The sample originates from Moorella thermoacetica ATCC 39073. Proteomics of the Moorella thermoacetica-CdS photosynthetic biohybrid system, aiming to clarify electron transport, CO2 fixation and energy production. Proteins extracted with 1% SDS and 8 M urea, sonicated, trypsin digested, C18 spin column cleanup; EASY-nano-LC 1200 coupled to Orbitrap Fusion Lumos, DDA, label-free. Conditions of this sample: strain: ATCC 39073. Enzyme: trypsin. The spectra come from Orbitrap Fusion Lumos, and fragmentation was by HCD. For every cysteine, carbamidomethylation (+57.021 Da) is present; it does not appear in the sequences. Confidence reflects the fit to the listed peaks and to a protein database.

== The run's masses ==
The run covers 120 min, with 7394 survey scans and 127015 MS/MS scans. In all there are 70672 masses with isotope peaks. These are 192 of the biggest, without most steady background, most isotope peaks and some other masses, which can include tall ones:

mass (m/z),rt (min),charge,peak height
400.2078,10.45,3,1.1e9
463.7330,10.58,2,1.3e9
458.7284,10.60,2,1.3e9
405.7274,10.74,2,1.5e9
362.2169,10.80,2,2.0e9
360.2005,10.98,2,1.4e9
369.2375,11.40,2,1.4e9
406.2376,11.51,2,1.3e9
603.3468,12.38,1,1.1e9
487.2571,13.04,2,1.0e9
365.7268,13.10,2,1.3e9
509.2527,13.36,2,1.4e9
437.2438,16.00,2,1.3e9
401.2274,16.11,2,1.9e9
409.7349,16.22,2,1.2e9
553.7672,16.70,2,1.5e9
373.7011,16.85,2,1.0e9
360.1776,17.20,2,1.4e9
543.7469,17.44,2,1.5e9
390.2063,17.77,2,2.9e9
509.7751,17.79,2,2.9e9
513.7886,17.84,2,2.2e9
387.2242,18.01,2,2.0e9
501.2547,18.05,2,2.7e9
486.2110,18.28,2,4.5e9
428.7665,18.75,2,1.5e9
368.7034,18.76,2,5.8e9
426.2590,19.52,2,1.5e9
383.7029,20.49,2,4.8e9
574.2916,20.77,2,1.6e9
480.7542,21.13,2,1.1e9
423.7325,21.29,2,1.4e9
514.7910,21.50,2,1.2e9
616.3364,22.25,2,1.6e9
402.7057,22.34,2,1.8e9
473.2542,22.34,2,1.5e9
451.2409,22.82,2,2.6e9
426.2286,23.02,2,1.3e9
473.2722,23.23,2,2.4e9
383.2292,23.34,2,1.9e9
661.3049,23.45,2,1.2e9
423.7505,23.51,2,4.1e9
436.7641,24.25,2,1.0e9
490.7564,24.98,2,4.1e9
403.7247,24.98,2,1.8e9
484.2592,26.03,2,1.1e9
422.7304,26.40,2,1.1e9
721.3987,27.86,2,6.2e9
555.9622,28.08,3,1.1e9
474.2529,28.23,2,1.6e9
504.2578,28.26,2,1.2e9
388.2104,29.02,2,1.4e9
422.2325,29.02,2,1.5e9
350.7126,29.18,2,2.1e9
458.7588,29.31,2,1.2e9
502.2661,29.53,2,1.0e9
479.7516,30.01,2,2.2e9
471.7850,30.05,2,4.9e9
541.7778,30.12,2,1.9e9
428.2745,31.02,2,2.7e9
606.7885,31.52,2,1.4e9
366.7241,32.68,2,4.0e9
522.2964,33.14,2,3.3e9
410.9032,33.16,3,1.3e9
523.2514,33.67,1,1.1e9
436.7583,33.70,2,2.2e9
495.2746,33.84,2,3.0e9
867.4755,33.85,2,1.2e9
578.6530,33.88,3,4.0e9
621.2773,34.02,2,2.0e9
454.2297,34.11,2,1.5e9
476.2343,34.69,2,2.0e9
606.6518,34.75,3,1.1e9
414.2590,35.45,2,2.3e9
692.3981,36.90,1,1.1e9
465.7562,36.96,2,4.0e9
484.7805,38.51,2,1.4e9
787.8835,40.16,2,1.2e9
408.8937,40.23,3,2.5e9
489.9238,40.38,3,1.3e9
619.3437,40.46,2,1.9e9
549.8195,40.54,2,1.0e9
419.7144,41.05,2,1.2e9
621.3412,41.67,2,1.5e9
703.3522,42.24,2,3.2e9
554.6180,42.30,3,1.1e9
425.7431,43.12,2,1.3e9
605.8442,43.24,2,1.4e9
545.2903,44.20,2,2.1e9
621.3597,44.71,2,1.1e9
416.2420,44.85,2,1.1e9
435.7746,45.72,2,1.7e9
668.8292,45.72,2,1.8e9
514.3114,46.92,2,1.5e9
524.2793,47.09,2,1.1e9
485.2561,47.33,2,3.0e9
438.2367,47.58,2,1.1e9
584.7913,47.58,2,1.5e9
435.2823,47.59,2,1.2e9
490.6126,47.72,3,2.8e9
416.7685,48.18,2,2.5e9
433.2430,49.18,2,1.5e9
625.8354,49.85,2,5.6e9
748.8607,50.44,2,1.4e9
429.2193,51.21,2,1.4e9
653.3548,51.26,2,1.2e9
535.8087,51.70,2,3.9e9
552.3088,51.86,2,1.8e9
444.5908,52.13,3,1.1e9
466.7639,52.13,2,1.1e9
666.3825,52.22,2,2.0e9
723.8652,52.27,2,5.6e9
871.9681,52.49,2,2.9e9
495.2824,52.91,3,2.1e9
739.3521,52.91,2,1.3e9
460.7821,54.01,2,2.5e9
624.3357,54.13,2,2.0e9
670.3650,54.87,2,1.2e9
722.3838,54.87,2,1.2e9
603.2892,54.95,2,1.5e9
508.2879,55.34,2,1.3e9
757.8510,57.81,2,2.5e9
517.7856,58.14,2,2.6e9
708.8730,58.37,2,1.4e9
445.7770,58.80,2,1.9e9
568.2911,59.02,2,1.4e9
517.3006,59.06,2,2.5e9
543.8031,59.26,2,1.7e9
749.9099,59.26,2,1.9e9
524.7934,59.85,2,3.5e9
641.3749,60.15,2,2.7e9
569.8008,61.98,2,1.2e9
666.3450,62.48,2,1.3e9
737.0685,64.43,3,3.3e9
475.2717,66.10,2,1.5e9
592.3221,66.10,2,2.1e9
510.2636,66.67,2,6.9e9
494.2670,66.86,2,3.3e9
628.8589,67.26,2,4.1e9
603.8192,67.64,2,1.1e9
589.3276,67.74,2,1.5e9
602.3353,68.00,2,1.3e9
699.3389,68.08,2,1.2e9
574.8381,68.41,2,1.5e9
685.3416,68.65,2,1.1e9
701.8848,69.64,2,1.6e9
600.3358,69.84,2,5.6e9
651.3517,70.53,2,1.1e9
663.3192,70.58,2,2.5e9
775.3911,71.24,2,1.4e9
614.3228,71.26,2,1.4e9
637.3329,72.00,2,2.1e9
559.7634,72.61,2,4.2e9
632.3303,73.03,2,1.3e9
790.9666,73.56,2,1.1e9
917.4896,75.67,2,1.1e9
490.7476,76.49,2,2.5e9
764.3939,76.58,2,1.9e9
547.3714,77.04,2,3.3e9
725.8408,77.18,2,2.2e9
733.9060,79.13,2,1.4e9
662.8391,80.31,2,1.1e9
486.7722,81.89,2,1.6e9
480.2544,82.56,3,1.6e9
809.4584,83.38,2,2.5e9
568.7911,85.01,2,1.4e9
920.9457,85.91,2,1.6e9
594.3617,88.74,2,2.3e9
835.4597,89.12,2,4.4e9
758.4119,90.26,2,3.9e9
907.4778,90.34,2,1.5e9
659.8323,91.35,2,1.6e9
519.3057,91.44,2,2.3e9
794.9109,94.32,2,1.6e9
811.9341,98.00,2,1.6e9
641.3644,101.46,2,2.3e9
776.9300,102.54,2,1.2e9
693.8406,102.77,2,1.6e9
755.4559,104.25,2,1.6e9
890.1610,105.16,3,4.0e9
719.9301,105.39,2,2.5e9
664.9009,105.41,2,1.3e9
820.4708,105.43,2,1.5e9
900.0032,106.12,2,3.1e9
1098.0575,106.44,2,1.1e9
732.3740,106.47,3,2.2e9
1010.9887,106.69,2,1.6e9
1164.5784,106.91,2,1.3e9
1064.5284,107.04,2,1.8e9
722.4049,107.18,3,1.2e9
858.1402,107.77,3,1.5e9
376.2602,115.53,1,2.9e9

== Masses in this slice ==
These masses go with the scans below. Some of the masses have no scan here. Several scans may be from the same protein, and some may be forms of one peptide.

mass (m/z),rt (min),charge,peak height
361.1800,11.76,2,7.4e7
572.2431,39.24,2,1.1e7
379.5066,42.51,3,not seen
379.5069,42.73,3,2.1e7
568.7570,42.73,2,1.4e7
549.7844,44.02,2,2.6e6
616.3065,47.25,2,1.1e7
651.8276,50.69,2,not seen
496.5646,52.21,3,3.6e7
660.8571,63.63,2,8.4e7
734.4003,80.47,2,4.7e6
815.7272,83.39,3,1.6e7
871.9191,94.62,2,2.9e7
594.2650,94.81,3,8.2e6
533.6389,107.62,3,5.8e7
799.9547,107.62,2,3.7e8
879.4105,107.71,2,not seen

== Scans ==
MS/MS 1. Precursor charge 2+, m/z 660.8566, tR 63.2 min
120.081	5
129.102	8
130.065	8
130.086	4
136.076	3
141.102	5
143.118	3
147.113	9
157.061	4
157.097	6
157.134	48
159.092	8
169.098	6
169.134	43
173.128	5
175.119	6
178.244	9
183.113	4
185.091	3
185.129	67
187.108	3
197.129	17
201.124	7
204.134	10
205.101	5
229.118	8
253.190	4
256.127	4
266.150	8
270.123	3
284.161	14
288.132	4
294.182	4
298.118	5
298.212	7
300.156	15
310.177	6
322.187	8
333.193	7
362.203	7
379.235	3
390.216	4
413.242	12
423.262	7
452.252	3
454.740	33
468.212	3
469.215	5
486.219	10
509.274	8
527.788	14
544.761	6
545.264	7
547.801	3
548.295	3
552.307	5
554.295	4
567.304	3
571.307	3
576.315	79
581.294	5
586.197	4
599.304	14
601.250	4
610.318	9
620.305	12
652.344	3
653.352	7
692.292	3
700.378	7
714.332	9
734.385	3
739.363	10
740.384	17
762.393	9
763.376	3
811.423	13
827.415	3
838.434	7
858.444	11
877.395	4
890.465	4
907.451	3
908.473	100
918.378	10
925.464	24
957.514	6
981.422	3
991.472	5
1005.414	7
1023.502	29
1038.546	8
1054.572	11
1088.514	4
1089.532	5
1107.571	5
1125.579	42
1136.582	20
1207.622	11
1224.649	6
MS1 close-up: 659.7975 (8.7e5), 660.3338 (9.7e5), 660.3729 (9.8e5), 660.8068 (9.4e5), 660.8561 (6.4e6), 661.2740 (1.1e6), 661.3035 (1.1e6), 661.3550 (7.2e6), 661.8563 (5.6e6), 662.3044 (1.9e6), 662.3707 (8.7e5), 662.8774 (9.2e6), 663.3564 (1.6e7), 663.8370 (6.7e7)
Likeliest peptide: IALDPASTELYK
Confidence: 99%
Assigned peaks: 129.102 = y1-H2O | 130.086 = y1-NH3 | 136.076 = Y immonium | 147.113 = y1 | 157.134 = a2 | 185.129 = b2 | 298.212 = b3 | 300.156 = internal-ALD | 310.177 = y2 | 413.242 = b4 | 423.262 = y3 | 454.740 = y8++ | 486.219 = internal-PASTE | 552.307 = y4 | 599.304 = internal-PASTEL | 652.344 = prec-NH3++ | 653.352 = y5 | 740.384 = y6 | 811.423 = y7 | 890.465 = y8-H2O | 908.473 = y8 | 1023.502 = y9 | 1136.582 = y10 | 1207.622 = y11

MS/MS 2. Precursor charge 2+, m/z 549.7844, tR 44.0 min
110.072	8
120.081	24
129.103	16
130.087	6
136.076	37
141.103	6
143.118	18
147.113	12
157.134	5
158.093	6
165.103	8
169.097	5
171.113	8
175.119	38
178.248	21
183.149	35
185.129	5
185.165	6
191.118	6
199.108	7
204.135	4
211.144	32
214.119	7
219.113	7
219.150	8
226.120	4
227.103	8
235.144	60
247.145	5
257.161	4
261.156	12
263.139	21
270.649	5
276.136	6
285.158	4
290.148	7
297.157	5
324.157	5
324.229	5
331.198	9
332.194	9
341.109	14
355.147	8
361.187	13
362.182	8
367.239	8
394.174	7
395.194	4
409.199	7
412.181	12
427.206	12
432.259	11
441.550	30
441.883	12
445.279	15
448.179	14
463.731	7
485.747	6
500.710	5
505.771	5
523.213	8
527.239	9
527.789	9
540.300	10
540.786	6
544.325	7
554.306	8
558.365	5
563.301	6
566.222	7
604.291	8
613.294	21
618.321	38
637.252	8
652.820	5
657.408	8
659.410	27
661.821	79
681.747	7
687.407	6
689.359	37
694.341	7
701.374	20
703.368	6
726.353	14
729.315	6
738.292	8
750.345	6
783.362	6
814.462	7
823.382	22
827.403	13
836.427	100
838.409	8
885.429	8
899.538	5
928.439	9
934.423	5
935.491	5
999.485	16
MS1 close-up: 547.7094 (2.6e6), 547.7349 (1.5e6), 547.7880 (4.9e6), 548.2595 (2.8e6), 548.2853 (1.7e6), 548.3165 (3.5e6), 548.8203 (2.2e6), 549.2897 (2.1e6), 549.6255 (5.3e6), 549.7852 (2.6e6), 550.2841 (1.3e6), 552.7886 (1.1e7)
Likeliest peptide: YVFAGEGVTR
Confidence: 99%
Assigned peaks: 120.081 = F immonium | 136.076 = Y immonium | 158.093 = y1-NH3 | 175.119 = y1 | 235.144 = a2 | 263.139 = b2 | 276.136 = internal-FAG | 432.259 = y4 | 618.321 = y6 | 689.359 = y7 | 836.427 = y8 | 935.491 = y9
Apparently also in the isolation window: LPIPPEATTGEIHDR/3 at m/z 549.29, with 211.144 = b2 | 290.148 = y2 | 324.229 = b3 | 427.206 = y3 | 726.353 = y6 | 827.403 = y7 | 999.485 = y9

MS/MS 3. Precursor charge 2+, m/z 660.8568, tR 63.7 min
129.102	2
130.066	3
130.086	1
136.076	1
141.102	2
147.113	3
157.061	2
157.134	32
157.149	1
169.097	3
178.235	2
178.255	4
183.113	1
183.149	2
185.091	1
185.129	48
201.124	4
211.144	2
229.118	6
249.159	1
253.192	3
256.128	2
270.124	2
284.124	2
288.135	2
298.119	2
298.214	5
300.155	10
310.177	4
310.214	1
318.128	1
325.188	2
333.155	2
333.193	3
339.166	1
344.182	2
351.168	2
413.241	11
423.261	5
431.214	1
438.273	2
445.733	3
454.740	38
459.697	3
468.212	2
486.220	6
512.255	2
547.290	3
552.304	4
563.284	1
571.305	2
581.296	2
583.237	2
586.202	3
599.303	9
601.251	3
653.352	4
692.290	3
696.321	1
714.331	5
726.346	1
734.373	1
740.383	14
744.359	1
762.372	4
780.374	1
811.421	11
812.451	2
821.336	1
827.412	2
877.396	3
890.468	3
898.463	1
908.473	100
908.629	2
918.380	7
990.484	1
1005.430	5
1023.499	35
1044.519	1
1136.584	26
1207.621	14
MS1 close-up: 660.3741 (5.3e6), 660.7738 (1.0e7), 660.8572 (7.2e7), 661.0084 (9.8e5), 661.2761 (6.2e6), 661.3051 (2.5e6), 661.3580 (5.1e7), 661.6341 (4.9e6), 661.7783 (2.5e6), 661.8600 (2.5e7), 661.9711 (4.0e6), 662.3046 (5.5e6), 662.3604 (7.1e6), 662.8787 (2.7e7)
Same precursor as scan 1 and at about the same time. Shared peaks include that scan's y5, y6, y7, y8, y8++, y9, y10 and y11.
Likeliest peptide: IALDPASTELYK
Confidence: 99%
Assigned peaks: 129.102 = y1-H2O | 130.086 = y1-NH3 | 136.076 = Y immonium | 141.102 = internal-PA-CO | 147.113 = y1 | 157.134 = a2 | 169.097 = internal-PA | 185.129 = b2 | 201.124 = internal-LD-CO | 229.118 = internal-LD | 256.128 = internal-PAS | 284.124 = internal-DPA | 298.214 = b3 | 300.155 = internal-ALD | 310.177 = y2 | 318.128 = internal-STE | 344.182 = internal-TEL | 413.241 = b4 | 423.261 = y3 | 431.214 = internal-STEL | 445.733 = y8-H2O++ | 454.740 = y8++ | 486.220 = internal-PASTE | 512.255 = y9++ | 552.304 = y4 | 599.303 = internal-PASTEL | 653.352 = y5 | 740.383 = y6 | 811.421 = y7 | 890.468 = y8-H2O | 908.473 = y8 | 1023.499 = y9 | 1136.584 = y10 | 1207.621 = y11

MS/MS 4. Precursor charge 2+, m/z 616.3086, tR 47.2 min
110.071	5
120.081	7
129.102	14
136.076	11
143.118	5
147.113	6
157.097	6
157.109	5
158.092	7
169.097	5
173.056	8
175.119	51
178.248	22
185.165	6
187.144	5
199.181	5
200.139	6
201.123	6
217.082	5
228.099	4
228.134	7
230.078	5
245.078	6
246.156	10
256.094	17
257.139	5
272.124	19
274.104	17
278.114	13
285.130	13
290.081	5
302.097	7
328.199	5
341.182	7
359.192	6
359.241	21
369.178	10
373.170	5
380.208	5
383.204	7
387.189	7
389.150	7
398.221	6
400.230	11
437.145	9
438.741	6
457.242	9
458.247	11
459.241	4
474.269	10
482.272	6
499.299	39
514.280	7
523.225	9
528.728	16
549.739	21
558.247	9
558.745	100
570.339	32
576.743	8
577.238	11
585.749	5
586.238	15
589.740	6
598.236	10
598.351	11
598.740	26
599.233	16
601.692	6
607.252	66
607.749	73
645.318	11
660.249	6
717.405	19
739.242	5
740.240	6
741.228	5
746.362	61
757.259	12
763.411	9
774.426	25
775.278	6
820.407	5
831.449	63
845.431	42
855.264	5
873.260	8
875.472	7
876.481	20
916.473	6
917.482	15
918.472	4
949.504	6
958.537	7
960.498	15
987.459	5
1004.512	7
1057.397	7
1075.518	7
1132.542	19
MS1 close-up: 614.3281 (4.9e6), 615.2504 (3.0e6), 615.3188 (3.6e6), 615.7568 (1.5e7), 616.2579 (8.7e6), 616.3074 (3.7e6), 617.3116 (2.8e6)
Likeliest peptide: VGDEGGFAPNLR
Confidence: 99%
Assigned peaks: 120.081 = F immonium | 129.102 = a2 | 157.097 = b2 | 157.109 = y1-H2O | 158.092 = y1-NH3 | 175.119 = y1 | 272.124 = b3 | 302.097 = internal-GDE | 482.272 = y4-NH3 | 499.299 = y4 | 570.339 = y5 | 717.405 = y6 | 774.426 = y7 | 831.449 = y8 | 960.498 = y9 | 1075.518 = y10 | 1132.542 = y11

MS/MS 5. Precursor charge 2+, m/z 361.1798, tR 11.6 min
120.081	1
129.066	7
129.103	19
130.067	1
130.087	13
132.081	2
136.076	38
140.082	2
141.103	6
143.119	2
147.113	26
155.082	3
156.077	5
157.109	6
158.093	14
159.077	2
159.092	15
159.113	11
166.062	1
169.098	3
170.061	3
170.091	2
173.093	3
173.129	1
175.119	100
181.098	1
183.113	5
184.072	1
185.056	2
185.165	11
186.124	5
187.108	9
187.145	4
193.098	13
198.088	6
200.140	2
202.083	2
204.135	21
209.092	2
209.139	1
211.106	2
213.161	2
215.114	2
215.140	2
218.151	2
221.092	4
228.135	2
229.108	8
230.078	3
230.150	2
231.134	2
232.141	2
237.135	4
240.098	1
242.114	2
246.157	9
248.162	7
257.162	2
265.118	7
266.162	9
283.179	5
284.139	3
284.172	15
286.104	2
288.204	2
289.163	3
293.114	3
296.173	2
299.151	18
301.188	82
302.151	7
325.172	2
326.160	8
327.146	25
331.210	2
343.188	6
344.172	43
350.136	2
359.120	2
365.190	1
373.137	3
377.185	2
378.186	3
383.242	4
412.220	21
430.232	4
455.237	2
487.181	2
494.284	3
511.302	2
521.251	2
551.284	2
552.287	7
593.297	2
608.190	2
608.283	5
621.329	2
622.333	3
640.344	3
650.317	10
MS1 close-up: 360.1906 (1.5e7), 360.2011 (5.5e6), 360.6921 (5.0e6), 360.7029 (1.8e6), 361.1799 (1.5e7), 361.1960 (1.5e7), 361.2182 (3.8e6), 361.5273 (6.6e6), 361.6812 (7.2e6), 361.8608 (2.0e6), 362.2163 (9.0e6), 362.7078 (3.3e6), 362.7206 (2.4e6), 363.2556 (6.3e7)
Likeliest peptide: AGYEPGK
Confidence: 99%
Assigned peaks: 129.066 = b2 | 129.103 = y1-H2O | 130.087 = y1-NH3 | 136.076 = Y immonium | 147.113 = y1 | 186.124 = y2-H2O | 187.108 = y2-NH3 | 204.135 = y2 | 283.179 = y3-H2O | 301.188 = y3 | 350.136 = internal-GYE | 412.220 = y4-H2O | 430.232 = y4 | 593.297 = y5 | 650.317 = y6

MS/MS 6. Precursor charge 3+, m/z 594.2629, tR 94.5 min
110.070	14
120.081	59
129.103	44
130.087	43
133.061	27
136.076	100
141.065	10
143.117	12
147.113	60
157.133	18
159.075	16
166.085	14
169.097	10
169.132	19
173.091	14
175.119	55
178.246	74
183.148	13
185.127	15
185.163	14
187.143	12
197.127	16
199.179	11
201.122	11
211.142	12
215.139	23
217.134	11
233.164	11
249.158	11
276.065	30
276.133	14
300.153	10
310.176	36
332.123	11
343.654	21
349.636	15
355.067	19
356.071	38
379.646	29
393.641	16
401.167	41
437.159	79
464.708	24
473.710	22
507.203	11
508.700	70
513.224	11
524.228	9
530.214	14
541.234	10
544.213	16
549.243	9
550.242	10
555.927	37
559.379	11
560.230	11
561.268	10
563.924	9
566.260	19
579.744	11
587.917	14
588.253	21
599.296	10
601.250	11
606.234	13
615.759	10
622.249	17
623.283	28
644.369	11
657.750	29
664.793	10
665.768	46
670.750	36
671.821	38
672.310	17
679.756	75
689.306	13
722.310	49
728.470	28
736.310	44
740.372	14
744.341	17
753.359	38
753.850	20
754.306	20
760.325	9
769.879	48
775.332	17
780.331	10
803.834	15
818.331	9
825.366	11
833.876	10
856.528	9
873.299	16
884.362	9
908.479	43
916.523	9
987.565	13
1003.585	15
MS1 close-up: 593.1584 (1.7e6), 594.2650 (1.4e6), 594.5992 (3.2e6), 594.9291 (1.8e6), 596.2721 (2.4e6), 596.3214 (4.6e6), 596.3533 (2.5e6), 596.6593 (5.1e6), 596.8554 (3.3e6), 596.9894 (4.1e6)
Likeliest peptide: DCFIALDPASTELYK and a calcium ion in place of two protons (+37.947 Da), position not fixed by the fragments
Confidence: 35%
Assigned peaks: 120.081 = F immonium | 129.103 = y1-H2O | 130.087 = y1-NH3 | 136.076 = Y immonium | 147.113 = y1 | 276.065 = b2 | 310.176 = y2 | 588.253 = prec-H2O+++ | 623.283 = y11++ | 740.372 = y6 | 753.359 = y13++ | 873.299 = b7 | 908.479 = y8

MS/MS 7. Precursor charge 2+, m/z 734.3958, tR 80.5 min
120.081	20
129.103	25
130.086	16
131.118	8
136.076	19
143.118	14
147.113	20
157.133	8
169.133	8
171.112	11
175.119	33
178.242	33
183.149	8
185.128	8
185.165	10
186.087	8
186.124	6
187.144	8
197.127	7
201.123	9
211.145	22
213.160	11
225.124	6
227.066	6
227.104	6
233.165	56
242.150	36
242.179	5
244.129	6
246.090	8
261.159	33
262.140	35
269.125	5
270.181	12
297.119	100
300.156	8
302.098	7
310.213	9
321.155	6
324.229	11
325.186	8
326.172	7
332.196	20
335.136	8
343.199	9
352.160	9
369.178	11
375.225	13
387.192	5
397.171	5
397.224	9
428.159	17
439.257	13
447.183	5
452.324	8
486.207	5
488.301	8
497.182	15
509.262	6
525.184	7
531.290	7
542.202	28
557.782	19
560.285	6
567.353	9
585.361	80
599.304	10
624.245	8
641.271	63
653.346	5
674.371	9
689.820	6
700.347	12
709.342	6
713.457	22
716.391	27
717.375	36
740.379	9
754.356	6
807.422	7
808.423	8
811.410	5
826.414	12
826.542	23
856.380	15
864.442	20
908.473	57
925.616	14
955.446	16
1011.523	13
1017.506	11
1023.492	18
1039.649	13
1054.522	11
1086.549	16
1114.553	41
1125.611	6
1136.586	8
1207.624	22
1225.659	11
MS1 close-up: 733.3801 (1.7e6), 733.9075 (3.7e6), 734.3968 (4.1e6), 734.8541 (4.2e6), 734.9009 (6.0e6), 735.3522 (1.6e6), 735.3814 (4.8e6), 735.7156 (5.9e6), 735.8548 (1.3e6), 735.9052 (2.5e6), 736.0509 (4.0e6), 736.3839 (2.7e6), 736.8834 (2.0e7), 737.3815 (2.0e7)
Relative to scan 3, the neutral mass is about 147.08 Da heavier. The peaks in common include scan 3's y1, y5, y6, y7, y8, y9, y10 and y11.
Likeliest peptide: FIALDPASTELYK
Confidence: 90%
Assigned peaks: 120.081 = F immonium | 129.103 = y1-H2O | 130.086 = y1-NH3 | 136.076 = Y immonium | 147.113 = y1 | 233.165 = a2 | 261.159 = b2 | 332.196 = b3 | 560.285 = y10-NH3++ | 653.346 = y5 | 740.379 = y6 | 811.410 = y7 | 908.473 = y8 | 1023.492 = y9 | 1136.586 = y10 | 1207.624 = y11

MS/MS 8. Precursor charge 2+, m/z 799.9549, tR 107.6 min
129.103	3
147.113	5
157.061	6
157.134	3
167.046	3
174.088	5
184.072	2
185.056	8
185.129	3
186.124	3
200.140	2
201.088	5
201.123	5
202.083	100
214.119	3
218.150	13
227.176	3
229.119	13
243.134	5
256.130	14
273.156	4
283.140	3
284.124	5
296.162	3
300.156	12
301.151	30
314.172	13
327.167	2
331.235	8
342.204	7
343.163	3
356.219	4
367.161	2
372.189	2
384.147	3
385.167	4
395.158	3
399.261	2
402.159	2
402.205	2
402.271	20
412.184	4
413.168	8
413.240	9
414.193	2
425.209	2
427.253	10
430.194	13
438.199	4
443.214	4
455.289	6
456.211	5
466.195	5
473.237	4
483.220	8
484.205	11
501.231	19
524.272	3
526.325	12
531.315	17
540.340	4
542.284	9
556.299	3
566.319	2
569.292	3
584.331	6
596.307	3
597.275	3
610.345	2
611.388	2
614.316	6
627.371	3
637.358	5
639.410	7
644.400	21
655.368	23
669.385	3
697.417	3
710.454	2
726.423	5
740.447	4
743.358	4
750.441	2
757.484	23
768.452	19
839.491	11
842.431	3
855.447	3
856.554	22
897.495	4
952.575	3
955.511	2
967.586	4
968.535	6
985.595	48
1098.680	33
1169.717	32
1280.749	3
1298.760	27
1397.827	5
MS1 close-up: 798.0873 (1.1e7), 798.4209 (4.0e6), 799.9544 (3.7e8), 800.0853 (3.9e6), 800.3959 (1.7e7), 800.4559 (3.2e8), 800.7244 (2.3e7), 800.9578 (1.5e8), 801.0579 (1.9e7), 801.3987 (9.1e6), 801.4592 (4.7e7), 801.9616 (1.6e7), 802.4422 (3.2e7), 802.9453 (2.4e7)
Likeliest peptide: SNVEAIEVLLEAIAK
Confidence: 99%
Assigned peaks: 129.103 = y1-H2O | 147.113 = y1 | 157.134 = internal-AI-CO | 174.088 = a2 | 184.072 = b2-H2O | 185.056 = b2-NH3 | 185.129 = internal-AI | 186.124 = internal-NV-CO | 200.140 = y2-H2O | 201.088 = internal-EA | 201.123 = y2-NH3 | 202.083 = b2 | 214.119 = internal-NV | 218.150 = y2 | 227.176 = internal-LL | 229.119 = internal-VE | 243.134 = internal-IE | 273.156 = a3 | 283.140 = b3-H2O | 284.124 = b3-NH3 | 296.162 = internal-EAI-H2O | 300.156 = internal-VEA | 301.151 = b3 | 314.172 = internal-EAI | 331.235 = y3 | 342.204 = internal-IEV | 343.163 = internal-NVE | 356.219 = internal-LLE | 402.271 = y4 | 412.184 = b4-H2O | 413.168 = b4-NH3 | 413.240 = internal-VEAI | 427.253 = internal-LLEA | 430.194 = b4 | 443.214 = internal-EAIE | 455.289 = internal-IEVL | 473.237 = a5 | 483.220 = b5-H2O | 484.205 = b5-NH3 | 501.231 = b5 | 531.315 = y5 | 596.307 = b6-H2O | 614.316 = b6 | 627.371 = y6-NH3 | 644.400 = y6 | 743.358 = b7 | 757.484 = y7 | 842.431 = b8 | 856.554 = y8 | 955.511 = b9 | 967.586 = y9-H2O | 985.595 = y9 | 1098.680 = y10 | 1169.717 = y11 | 1280.749 = y12-H2O | 1298.760 = y12 | 1397.827 = y13

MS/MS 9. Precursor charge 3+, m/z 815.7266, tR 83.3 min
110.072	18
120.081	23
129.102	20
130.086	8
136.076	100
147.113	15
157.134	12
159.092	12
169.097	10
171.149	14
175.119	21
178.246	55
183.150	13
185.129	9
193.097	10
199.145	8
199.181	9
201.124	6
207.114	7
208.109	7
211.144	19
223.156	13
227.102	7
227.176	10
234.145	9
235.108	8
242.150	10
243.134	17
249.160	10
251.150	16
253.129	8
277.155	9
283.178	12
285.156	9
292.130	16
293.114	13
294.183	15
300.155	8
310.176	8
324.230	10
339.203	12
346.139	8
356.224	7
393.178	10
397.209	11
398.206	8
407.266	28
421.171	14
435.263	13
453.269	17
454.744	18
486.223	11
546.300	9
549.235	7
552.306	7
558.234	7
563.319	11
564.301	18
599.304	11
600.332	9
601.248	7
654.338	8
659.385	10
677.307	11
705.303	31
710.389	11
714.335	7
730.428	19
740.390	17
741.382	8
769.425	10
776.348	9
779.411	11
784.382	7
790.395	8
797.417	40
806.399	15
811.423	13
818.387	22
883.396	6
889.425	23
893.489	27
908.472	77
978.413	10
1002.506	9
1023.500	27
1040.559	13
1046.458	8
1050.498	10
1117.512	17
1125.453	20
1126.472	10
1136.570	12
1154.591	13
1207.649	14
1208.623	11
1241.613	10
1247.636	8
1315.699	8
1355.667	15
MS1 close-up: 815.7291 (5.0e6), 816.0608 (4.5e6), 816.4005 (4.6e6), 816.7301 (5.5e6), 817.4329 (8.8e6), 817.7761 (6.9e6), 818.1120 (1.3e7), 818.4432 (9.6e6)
Relative to scan 7, this peptide measures about 977.38 Da heavier. The peaks in common include that scan's y1, y6, y7, y8, y9 and y10.
Likeliest peptide: AGYEPGKDCFIALDPASTELYK
Confidence: 99%
Assigned peaks: 120.081 = F immonium | 129.102 = y1-H2O | 130.086 = y1-NH3 | 136.076 = Y immonium | 147.113 = y1 | 283.178 = internal-PGK | 292.130 = b3 | 300.155 = internal-ALD | 310.176 = y2 | 393.178 = a4 | 397.209 = y7-H2O++ | 398.206 = internal-PGKD | 421.171 = b4 | 454.744 = y8++ | 486.223 = internal-PASTE | 552.306 = y4 | 558.234 = internal-PGKDC | 599.304 = internal-PASTEL | 705.303 = internal-PGKDCF | 740.390 = y6 | 811.423 = y7 | 908.472 = y8 | 978.413 = b9 | 1023.500 = y9 | 1125.453 = b10 | 1136.570 = y10
Apparently also in the isolation window: IYNSNFYALAAAASR/2 at m/z 816.41, with 175.119 = y1 | 277.155 = b2 | 546.300 = y6 | 659.385 = y7 | 730.428 = y8 | 893.489 = y9 | 1040.559 = y10 | 1154.591 = y11 | 1355.667 = y13

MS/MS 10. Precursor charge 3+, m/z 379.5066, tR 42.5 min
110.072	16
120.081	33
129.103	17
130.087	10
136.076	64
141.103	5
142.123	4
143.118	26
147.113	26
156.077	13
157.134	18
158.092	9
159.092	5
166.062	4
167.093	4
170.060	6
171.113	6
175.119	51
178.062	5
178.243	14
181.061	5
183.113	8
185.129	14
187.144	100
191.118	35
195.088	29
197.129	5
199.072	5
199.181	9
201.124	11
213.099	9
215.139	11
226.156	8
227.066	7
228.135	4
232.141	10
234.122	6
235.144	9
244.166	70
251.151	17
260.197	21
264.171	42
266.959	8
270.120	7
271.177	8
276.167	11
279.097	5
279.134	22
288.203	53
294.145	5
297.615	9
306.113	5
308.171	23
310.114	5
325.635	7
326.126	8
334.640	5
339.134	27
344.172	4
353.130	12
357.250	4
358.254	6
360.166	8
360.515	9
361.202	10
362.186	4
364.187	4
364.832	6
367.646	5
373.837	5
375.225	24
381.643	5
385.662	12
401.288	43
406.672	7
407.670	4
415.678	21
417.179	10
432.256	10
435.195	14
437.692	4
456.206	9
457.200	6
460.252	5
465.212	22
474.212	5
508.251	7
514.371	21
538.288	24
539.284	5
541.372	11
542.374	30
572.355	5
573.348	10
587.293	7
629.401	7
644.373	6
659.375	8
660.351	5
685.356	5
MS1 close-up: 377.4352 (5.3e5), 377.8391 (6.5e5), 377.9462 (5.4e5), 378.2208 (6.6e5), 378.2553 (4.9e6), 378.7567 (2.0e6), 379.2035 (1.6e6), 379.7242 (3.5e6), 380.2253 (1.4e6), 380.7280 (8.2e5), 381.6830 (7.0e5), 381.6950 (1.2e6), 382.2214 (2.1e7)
Likeliest peptide: YVFAGEGVTR and a calcium ion in place of two protons (+37.947 Da), position not fixed by the fragments
Confidence: 35%
Assigned peaks: 120.081 = F immonium | 136.076 = Y immonium | 158.092 = y1-NH3 | 175.119 = y1 | 235.144 = a2 | 276.167 = y2 | 373.837 = prec-NH3+++ | 432.256 = y4 | 437.692 = y8++

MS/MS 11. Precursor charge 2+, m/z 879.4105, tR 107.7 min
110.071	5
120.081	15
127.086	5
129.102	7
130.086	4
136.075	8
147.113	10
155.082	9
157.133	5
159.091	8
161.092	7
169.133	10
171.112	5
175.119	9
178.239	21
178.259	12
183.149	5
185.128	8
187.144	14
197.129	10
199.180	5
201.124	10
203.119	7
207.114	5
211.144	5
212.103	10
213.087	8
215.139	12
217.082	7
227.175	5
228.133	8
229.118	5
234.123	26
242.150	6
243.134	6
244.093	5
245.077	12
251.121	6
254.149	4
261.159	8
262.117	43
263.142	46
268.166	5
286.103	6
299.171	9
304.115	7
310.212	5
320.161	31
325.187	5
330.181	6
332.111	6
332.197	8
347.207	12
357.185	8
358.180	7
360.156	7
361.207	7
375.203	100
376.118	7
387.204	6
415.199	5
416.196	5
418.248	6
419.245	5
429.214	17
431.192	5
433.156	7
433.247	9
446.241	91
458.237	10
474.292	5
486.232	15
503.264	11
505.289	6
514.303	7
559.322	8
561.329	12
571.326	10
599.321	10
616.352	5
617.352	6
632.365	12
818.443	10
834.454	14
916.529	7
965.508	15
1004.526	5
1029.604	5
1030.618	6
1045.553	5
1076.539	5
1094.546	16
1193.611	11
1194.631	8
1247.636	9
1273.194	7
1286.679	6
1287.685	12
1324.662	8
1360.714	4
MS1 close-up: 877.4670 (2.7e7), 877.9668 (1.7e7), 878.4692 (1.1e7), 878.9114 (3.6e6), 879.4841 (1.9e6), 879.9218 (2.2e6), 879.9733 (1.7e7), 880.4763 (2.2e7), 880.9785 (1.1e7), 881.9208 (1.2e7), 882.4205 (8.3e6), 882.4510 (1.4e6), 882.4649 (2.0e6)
Likeliest peptide: TSDEMVEFWASLVDK with an M+1 precursor
Confidence: 99%
Assigned peaks: 120.081 = F immonium | 129.102 = y1-H2O | 130.086 = y1-NH3 | 147.113 = y1 | 159.091 = W immonium | 161.092 = a2 | 286.103 = b3-H2O | 304.115 = b3 | 361.207 = y3 | 433.156 = b4 | 474.292 = y4 | 561.329 = y5 | 632.365 = y6 | 818.443 = y7 | 965.508 = y8 | 1076.539 = y9-H2O | 1094.546 = y9 | 1193.611 = y10 | 1324.662 = y11

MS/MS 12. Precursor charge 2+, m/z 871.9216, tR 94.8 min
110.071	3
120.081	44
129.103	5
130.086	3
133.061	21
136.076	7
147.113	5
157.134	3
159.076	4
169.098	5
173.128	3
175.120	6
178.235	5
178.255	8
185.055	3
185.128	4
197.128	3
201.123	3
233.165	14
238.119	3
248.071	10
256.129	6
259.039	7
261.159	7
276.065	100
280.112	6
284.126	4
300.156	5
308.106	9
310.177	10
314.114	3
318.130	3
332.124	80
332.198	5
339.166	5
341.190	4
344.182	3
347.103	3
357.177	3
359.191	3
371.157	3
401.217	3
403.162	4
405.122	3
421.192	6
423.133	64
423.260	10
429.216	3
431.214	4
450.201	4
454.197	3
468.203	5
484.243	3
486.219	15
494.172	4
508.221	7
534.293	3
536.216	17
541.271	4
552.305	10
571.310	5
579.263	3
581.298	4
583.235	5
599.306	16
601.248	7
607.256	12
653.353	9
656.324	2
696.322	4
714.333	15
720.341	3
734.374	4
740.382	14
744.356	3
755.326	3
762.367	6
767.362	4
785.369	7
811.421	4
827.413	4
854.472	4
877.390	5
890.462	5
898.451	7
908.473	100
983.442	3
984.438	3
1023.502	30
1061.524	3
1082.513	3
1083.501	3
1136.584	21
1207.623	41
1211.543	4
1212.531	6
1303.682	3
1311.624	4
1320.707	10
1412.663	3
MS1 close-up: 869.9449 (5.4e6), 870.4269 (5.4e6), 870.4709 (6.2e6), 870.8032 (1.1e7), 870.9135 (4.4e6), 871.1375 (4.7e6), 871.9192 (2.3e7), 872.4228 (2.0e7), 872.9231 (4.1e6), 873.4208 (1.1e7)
Compared with scan 7, the neutral mass is about 275.05 Da heavier. Recurring here: scan 7's y1, y5, y6, y7, y8, y9, y10 and y11. Shifted by that mass: that scan's b2 to 536.216 (b4 here), b3 to 607.256 (b5 here).
Likeliest peptide: DCFIALDPASTELYK
Confidence: 99%
Assigned peaks: 120.081 = F immonium | 129.103 = y1-H2O | 130.086 = y1-NH3 | 136.076 = Y immonium | 147.113 = y1 | 157.134 = internal-IA-CO | 159.076 = internal-AS | 169.098 = internal-PA | 185.128 = internal-IA | 233.165 = internal-FI-CO | 238.119 = internal-PAS-H2O | 248.071 = a2 | 256.129 = internal-PAS | 261.159 = internal-FI | 276.065 = b2 | 280.112 = internal-CF-CO | 284.126 = internal-DPA | 300.156 = internal-ALD | 308.106 = internal-CF | 310.177 = y2 | 318.130 = internal-STE | 332.198 = internal-FIA | 344.182 = internal-TEL | 357.177 = internal-PAST | 371.157 = internal-DPAS | 405.122 = b3-H2O | 421.192 = internal-CFI | 423.133 = b3 | 423.260 = y3 | 431.214 = internal-STEL | 486.219 = internal-PASTE | 508.221 = a4 | 534.293 = y4-H2O | 536.216 = b4 | 552.305 = y4 | 579.263 = a5 | 599.306 = internal-PASTEL | 607.256 = b5 | 653.353 = y5 | 720.341 = b6 | 740.382 = y6 | 811.421 = y7 | 890.462 = y8-H2O | 908.473 = y8 | 1023.502 = y9 | 1136.584 = y10 | 1207.623 = y11 | 1303.682 = y12-NH3 | 1320.707 = y12

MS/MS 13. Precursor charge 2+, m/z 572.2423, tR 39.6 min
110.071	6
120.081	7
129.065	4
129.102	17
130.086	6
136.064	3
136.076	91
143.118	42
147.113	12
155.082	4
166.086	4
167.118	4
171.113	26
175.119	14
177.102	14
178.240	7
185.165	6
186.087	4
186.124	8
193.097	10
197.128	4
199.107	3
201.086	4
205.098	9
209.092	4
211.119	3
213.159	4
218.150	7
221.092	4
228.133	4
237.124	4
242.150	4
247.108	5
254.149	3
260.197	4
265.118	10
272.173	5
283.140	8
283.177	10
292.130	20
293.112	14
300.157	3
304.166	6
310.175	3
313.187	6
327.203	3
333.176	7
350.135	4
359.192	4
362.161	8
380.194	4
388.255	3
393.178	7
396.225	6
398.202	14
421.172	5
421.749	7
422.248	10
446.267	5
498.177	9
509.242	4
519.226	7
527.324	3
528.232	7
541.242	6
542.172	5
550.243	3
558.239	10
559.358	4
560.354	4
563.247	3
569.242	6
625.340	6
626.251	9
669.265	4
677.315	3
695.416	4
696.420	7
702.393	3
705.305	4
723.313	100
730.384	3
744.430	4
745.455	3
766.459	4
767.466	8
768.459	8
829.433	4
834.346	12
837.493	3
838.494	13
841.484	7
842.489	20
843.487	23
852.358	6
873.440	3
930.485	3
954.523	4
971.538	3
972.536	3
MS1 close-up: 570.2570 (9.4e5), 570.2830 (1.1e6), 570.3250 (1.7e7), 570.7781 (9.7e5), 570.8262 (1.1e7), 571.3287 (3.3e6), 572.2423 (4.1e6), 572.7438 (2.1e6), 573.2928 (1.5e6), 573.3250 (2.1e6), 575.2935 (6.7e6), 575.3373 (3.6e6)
Relative to scan 5, the neutral mass is about 422.12 Da heavier. Shared peaks include that scan's b2. Moved by the same mass: scan 5's y1 to 569.242 (y4 here), y3 to 723.313 (y6 here), y4 to 852.358 (y7 here).
Likeliest peptide: AGYEPGKDCF
Confidence: 99%
Assigned peaks: 120.081 = F immonium | 129.065 = b2 | 136.076 = Y immonium | 166.086 = y1 | 283.177 = internal-PGK | 292.130 = b3 | 350.135 = internal-GYE | 362.161 = y6++ | 393.178 = a4 | 398.202 = internal-PGKD | 421.172 = b4 | 569.242 = y4 | 705.305 = y6-H2O | 723.313 = y6 | 834.346 = y7-H2O | 852.358 = y7

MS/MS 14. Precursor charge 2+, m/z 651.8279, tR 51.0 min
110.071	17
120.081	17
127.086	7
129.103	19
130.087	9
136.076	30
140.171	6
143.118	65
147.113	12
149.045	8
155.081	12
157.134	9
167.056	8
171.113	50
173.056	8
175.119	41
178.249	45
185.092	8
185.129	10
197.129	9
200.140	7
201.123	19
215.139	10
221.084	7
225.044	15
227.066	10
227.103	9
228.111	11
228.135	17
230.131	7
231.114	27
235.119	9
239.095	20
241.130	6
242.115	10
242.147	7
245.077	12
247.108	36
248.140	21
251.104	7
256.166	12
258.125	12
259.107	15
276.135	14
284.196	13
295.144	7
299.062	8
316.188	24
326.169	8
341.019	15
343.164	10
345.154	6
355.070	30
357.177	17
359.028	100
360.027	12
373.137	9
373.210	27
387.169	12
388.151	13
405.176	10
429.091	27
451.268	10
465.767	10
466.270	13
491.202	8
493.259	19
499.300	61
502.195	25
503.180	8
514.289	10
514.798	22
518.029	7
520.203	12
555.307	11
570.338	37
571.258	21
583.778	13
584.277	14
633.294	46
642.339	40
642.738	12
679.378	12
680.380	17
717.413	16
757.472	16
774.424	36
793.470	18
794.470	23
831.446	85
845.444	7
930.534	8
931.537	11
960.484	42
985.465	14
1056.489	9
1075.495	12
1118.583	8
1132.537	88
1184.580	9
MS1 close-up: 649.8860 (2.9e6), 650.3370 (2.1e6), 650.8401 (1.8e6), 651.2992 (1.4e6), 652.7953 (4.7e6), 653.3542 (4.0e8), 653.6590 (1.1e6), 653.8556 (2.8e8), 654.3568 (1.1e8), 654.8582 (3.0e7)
Against scan 4, this peptide measures about 71.04 Da heavier. Shared peaks include scan 4's y1, y4, y5, y6, y7, y8, y9 and y11. Shifted by that mass: that scan's b2 to 228.135 (b3 here), b3 to 343.164 (b4 here).
Likeliest peptide: AVGDEGGFAPNLR
Confidence: 99%
Assigned peaks: 120.081 = F immonium | 143.118 = a2 | 171.113 = b2 | 175.119 = y1 | 200.140 = a3 | 228.135 = b3 | 276.135 = internal-GFA | 343.164 = b4 | 499.300 = y4 | 570.338 = y5 | 717.413 = y6 | 774.424 = y7 | 831.446 = y8 | 960.484 = y9 | 1132.537 = y11

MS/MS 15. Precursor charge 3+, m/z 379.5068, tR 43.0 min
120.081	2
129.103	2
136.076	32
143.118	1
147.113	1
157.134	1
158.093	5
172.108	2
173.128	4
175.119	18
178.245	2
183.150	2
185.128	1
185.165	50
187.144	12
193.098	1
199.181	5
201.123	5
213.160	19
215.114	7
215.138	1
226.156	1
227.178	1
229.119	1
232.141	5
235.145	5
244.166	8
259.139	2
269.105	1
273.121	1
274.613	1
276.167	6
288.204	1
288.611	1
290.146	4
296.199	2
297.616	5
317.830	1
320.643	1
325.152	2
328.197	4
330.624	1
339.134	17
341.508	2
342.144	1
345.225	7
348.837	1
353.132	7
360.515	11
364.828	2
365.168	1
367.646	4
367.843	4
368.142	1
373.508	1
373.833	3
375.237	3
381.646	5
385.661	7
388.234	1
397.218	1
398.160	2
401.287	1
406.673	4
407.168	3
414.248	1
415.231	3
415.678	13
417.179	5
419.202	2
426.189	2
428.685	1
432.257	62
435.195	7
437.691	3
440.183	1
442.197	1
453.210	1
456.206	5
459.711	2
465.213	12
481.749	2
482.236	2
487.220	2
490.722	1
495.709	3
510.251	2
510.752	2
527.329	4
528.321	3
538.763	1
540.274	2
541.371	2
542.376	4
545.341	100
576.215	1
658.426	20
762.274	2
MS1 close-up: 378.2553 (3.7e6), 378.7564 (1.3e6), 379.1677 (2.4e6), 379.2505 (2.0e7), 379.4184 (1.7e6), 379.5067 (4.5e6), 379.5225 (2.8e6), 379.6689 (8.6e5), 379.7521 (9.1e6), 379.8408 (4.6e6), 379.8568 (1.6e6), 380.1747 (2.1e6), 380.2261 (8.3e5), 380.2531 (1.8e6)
Likeliest peptide: YVFAGEGVTR plus a calcium ion in place of two protons (+37.947 Da), site not determined
Confidence: 90%
Assigned peaks: 120.081 = F immonium | 136.076 = Y immonium | 158.093 = y1-NH3 | 175.119 = y1 | 235.145 = a2 | 259.139 = y2-NH3 | 276.167 = y2 | 325.152 = y9+++ | 373.508 = prec-H2O+++ | 373.833 = prec-NH3+++ | 375.237 = y3 | 414.248 = y4-H2O | 415.231 = y4-NH3 | 428.685 = y8-H2O++ | 432.257 = y4 | 437.691 = y8++ | 487.220 = y9++ | 762.274 = b7

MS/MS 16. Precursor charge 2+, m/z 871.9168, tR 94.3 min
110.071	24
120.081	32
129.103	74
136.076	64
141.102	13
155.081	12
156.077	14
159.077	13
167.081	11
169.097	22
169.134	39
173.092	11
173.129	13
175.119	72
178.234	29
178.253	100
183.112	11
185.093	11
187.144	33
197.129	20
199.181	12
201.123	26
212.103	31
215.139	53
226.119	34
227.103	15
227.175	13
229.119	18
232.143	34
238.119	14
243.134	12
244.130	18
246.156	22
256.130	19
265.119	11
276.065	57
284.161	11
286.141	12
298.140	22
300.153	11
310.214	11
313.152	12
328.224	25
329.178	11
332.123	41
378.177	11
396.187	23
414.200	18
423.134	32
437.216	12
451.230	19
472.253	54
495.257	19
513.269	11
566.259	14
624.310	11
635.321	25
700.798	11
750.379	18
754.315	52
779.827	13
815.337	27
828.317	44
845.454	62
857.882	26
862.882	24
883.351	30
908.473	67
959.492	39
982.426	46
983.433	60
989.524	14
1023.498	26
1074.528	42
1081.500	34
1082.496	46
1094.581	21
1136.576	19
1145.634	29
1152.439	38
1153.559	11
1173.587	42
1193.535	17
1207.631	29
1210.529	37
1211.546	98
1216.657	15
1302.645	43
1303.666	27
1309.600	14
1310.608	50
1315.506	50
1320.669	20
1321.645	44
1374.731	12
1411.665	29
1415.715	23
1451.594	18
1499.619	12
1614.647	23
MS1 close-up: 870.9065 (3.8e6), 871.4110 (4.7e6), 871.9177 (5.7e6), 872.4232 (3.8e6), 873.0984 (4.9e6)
The same precursor as scan 12 and at about the same time. Shared peaks include that scan's b2, b3, y8, y9, y10 and y11.
Likeliest peptide: DCFIALDPASTELYK
Confidence: 90%
Assigned peaks: 120.081 = F immonium | 129.103 = y1-H2O | 136.076 = Y immonium | 276.065 = b2 | 423.134 = b3 | 908.473 = y8 | 1023.498 = y9 | 1136.576 = y10 | 1207.631 = y11 | 1303.666 = y12-NH3
Apparently also in the isolation window: TILLEVDNPLYPEAR/2 at m/z 871.97, with 175.119 = y1 | 215.139 = b2 | 246.156 = y2 | 328.224 = b3 | 472.253 = y4 | 845.454 = y7 | 959.492 = y8 | 1074.528 = y9 | 1173.587 = y10 | 1415.715 = y12

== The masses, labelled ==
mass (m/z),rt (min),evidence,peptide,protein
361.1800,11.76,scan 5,AGYEPGK,eno
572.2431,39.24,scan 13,AGYEPGKDCF,eno
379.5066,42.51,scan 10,YVFAGEGVTR + a calcium ion in place of two protons (+37.947 Da) (site open) (only a guess),"eno, if the peptide is right"
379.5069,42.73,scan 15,"YVFAGEGVTR, carrying a calcium ion in place of two protons (+37.947 Da) at an undetermined site",eno
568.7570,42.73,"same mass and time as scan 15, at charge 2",YVFAGEGVTR + a calcium ion in place of two protons (+37.947 Da) (site open),eno
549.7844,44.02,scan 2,YVFAGEGVTR,eno
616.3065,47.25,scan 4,VGDEGGFAPNLR,eno
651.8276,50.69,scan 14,AVGDEGGFAPNLR,eno
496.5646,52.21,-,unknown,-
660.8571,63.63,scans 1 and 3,IALDPASTELYK,eno
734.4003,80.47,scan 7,FIALDPASTELYK,eno
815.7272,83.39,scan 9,AGYEPGKDCFIALDPASTELYK,eno
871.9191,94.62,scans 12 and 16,DCFIALDPASTELYK,eno
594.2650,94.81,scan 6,"DCFIALDPASTELYK, carrying a calcium ion in place of two protons (+37.947 Da) at an undetermined site (only a guess)","eno, if the peptide is right"
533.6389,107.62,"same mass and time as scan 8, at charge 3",SNVEAIEVLLEAIAK,eno
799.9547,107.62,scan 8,SNVEAIEVLLEAIAK,eno
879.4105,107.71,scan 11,TSDEMVEFWASLVDK with an M+1 precursor,eno

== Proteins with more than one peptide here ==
- Scans 1, 2, 3, 4, 5, 7, 8, 9, 11, 12, 13, 14, 15 and 16: 11 peptides of Enolase (eno, Q2RLT8). These scans cover residues 201-250 and 254-278 of its 428 residues. Scans 6 and 10 may belong here too.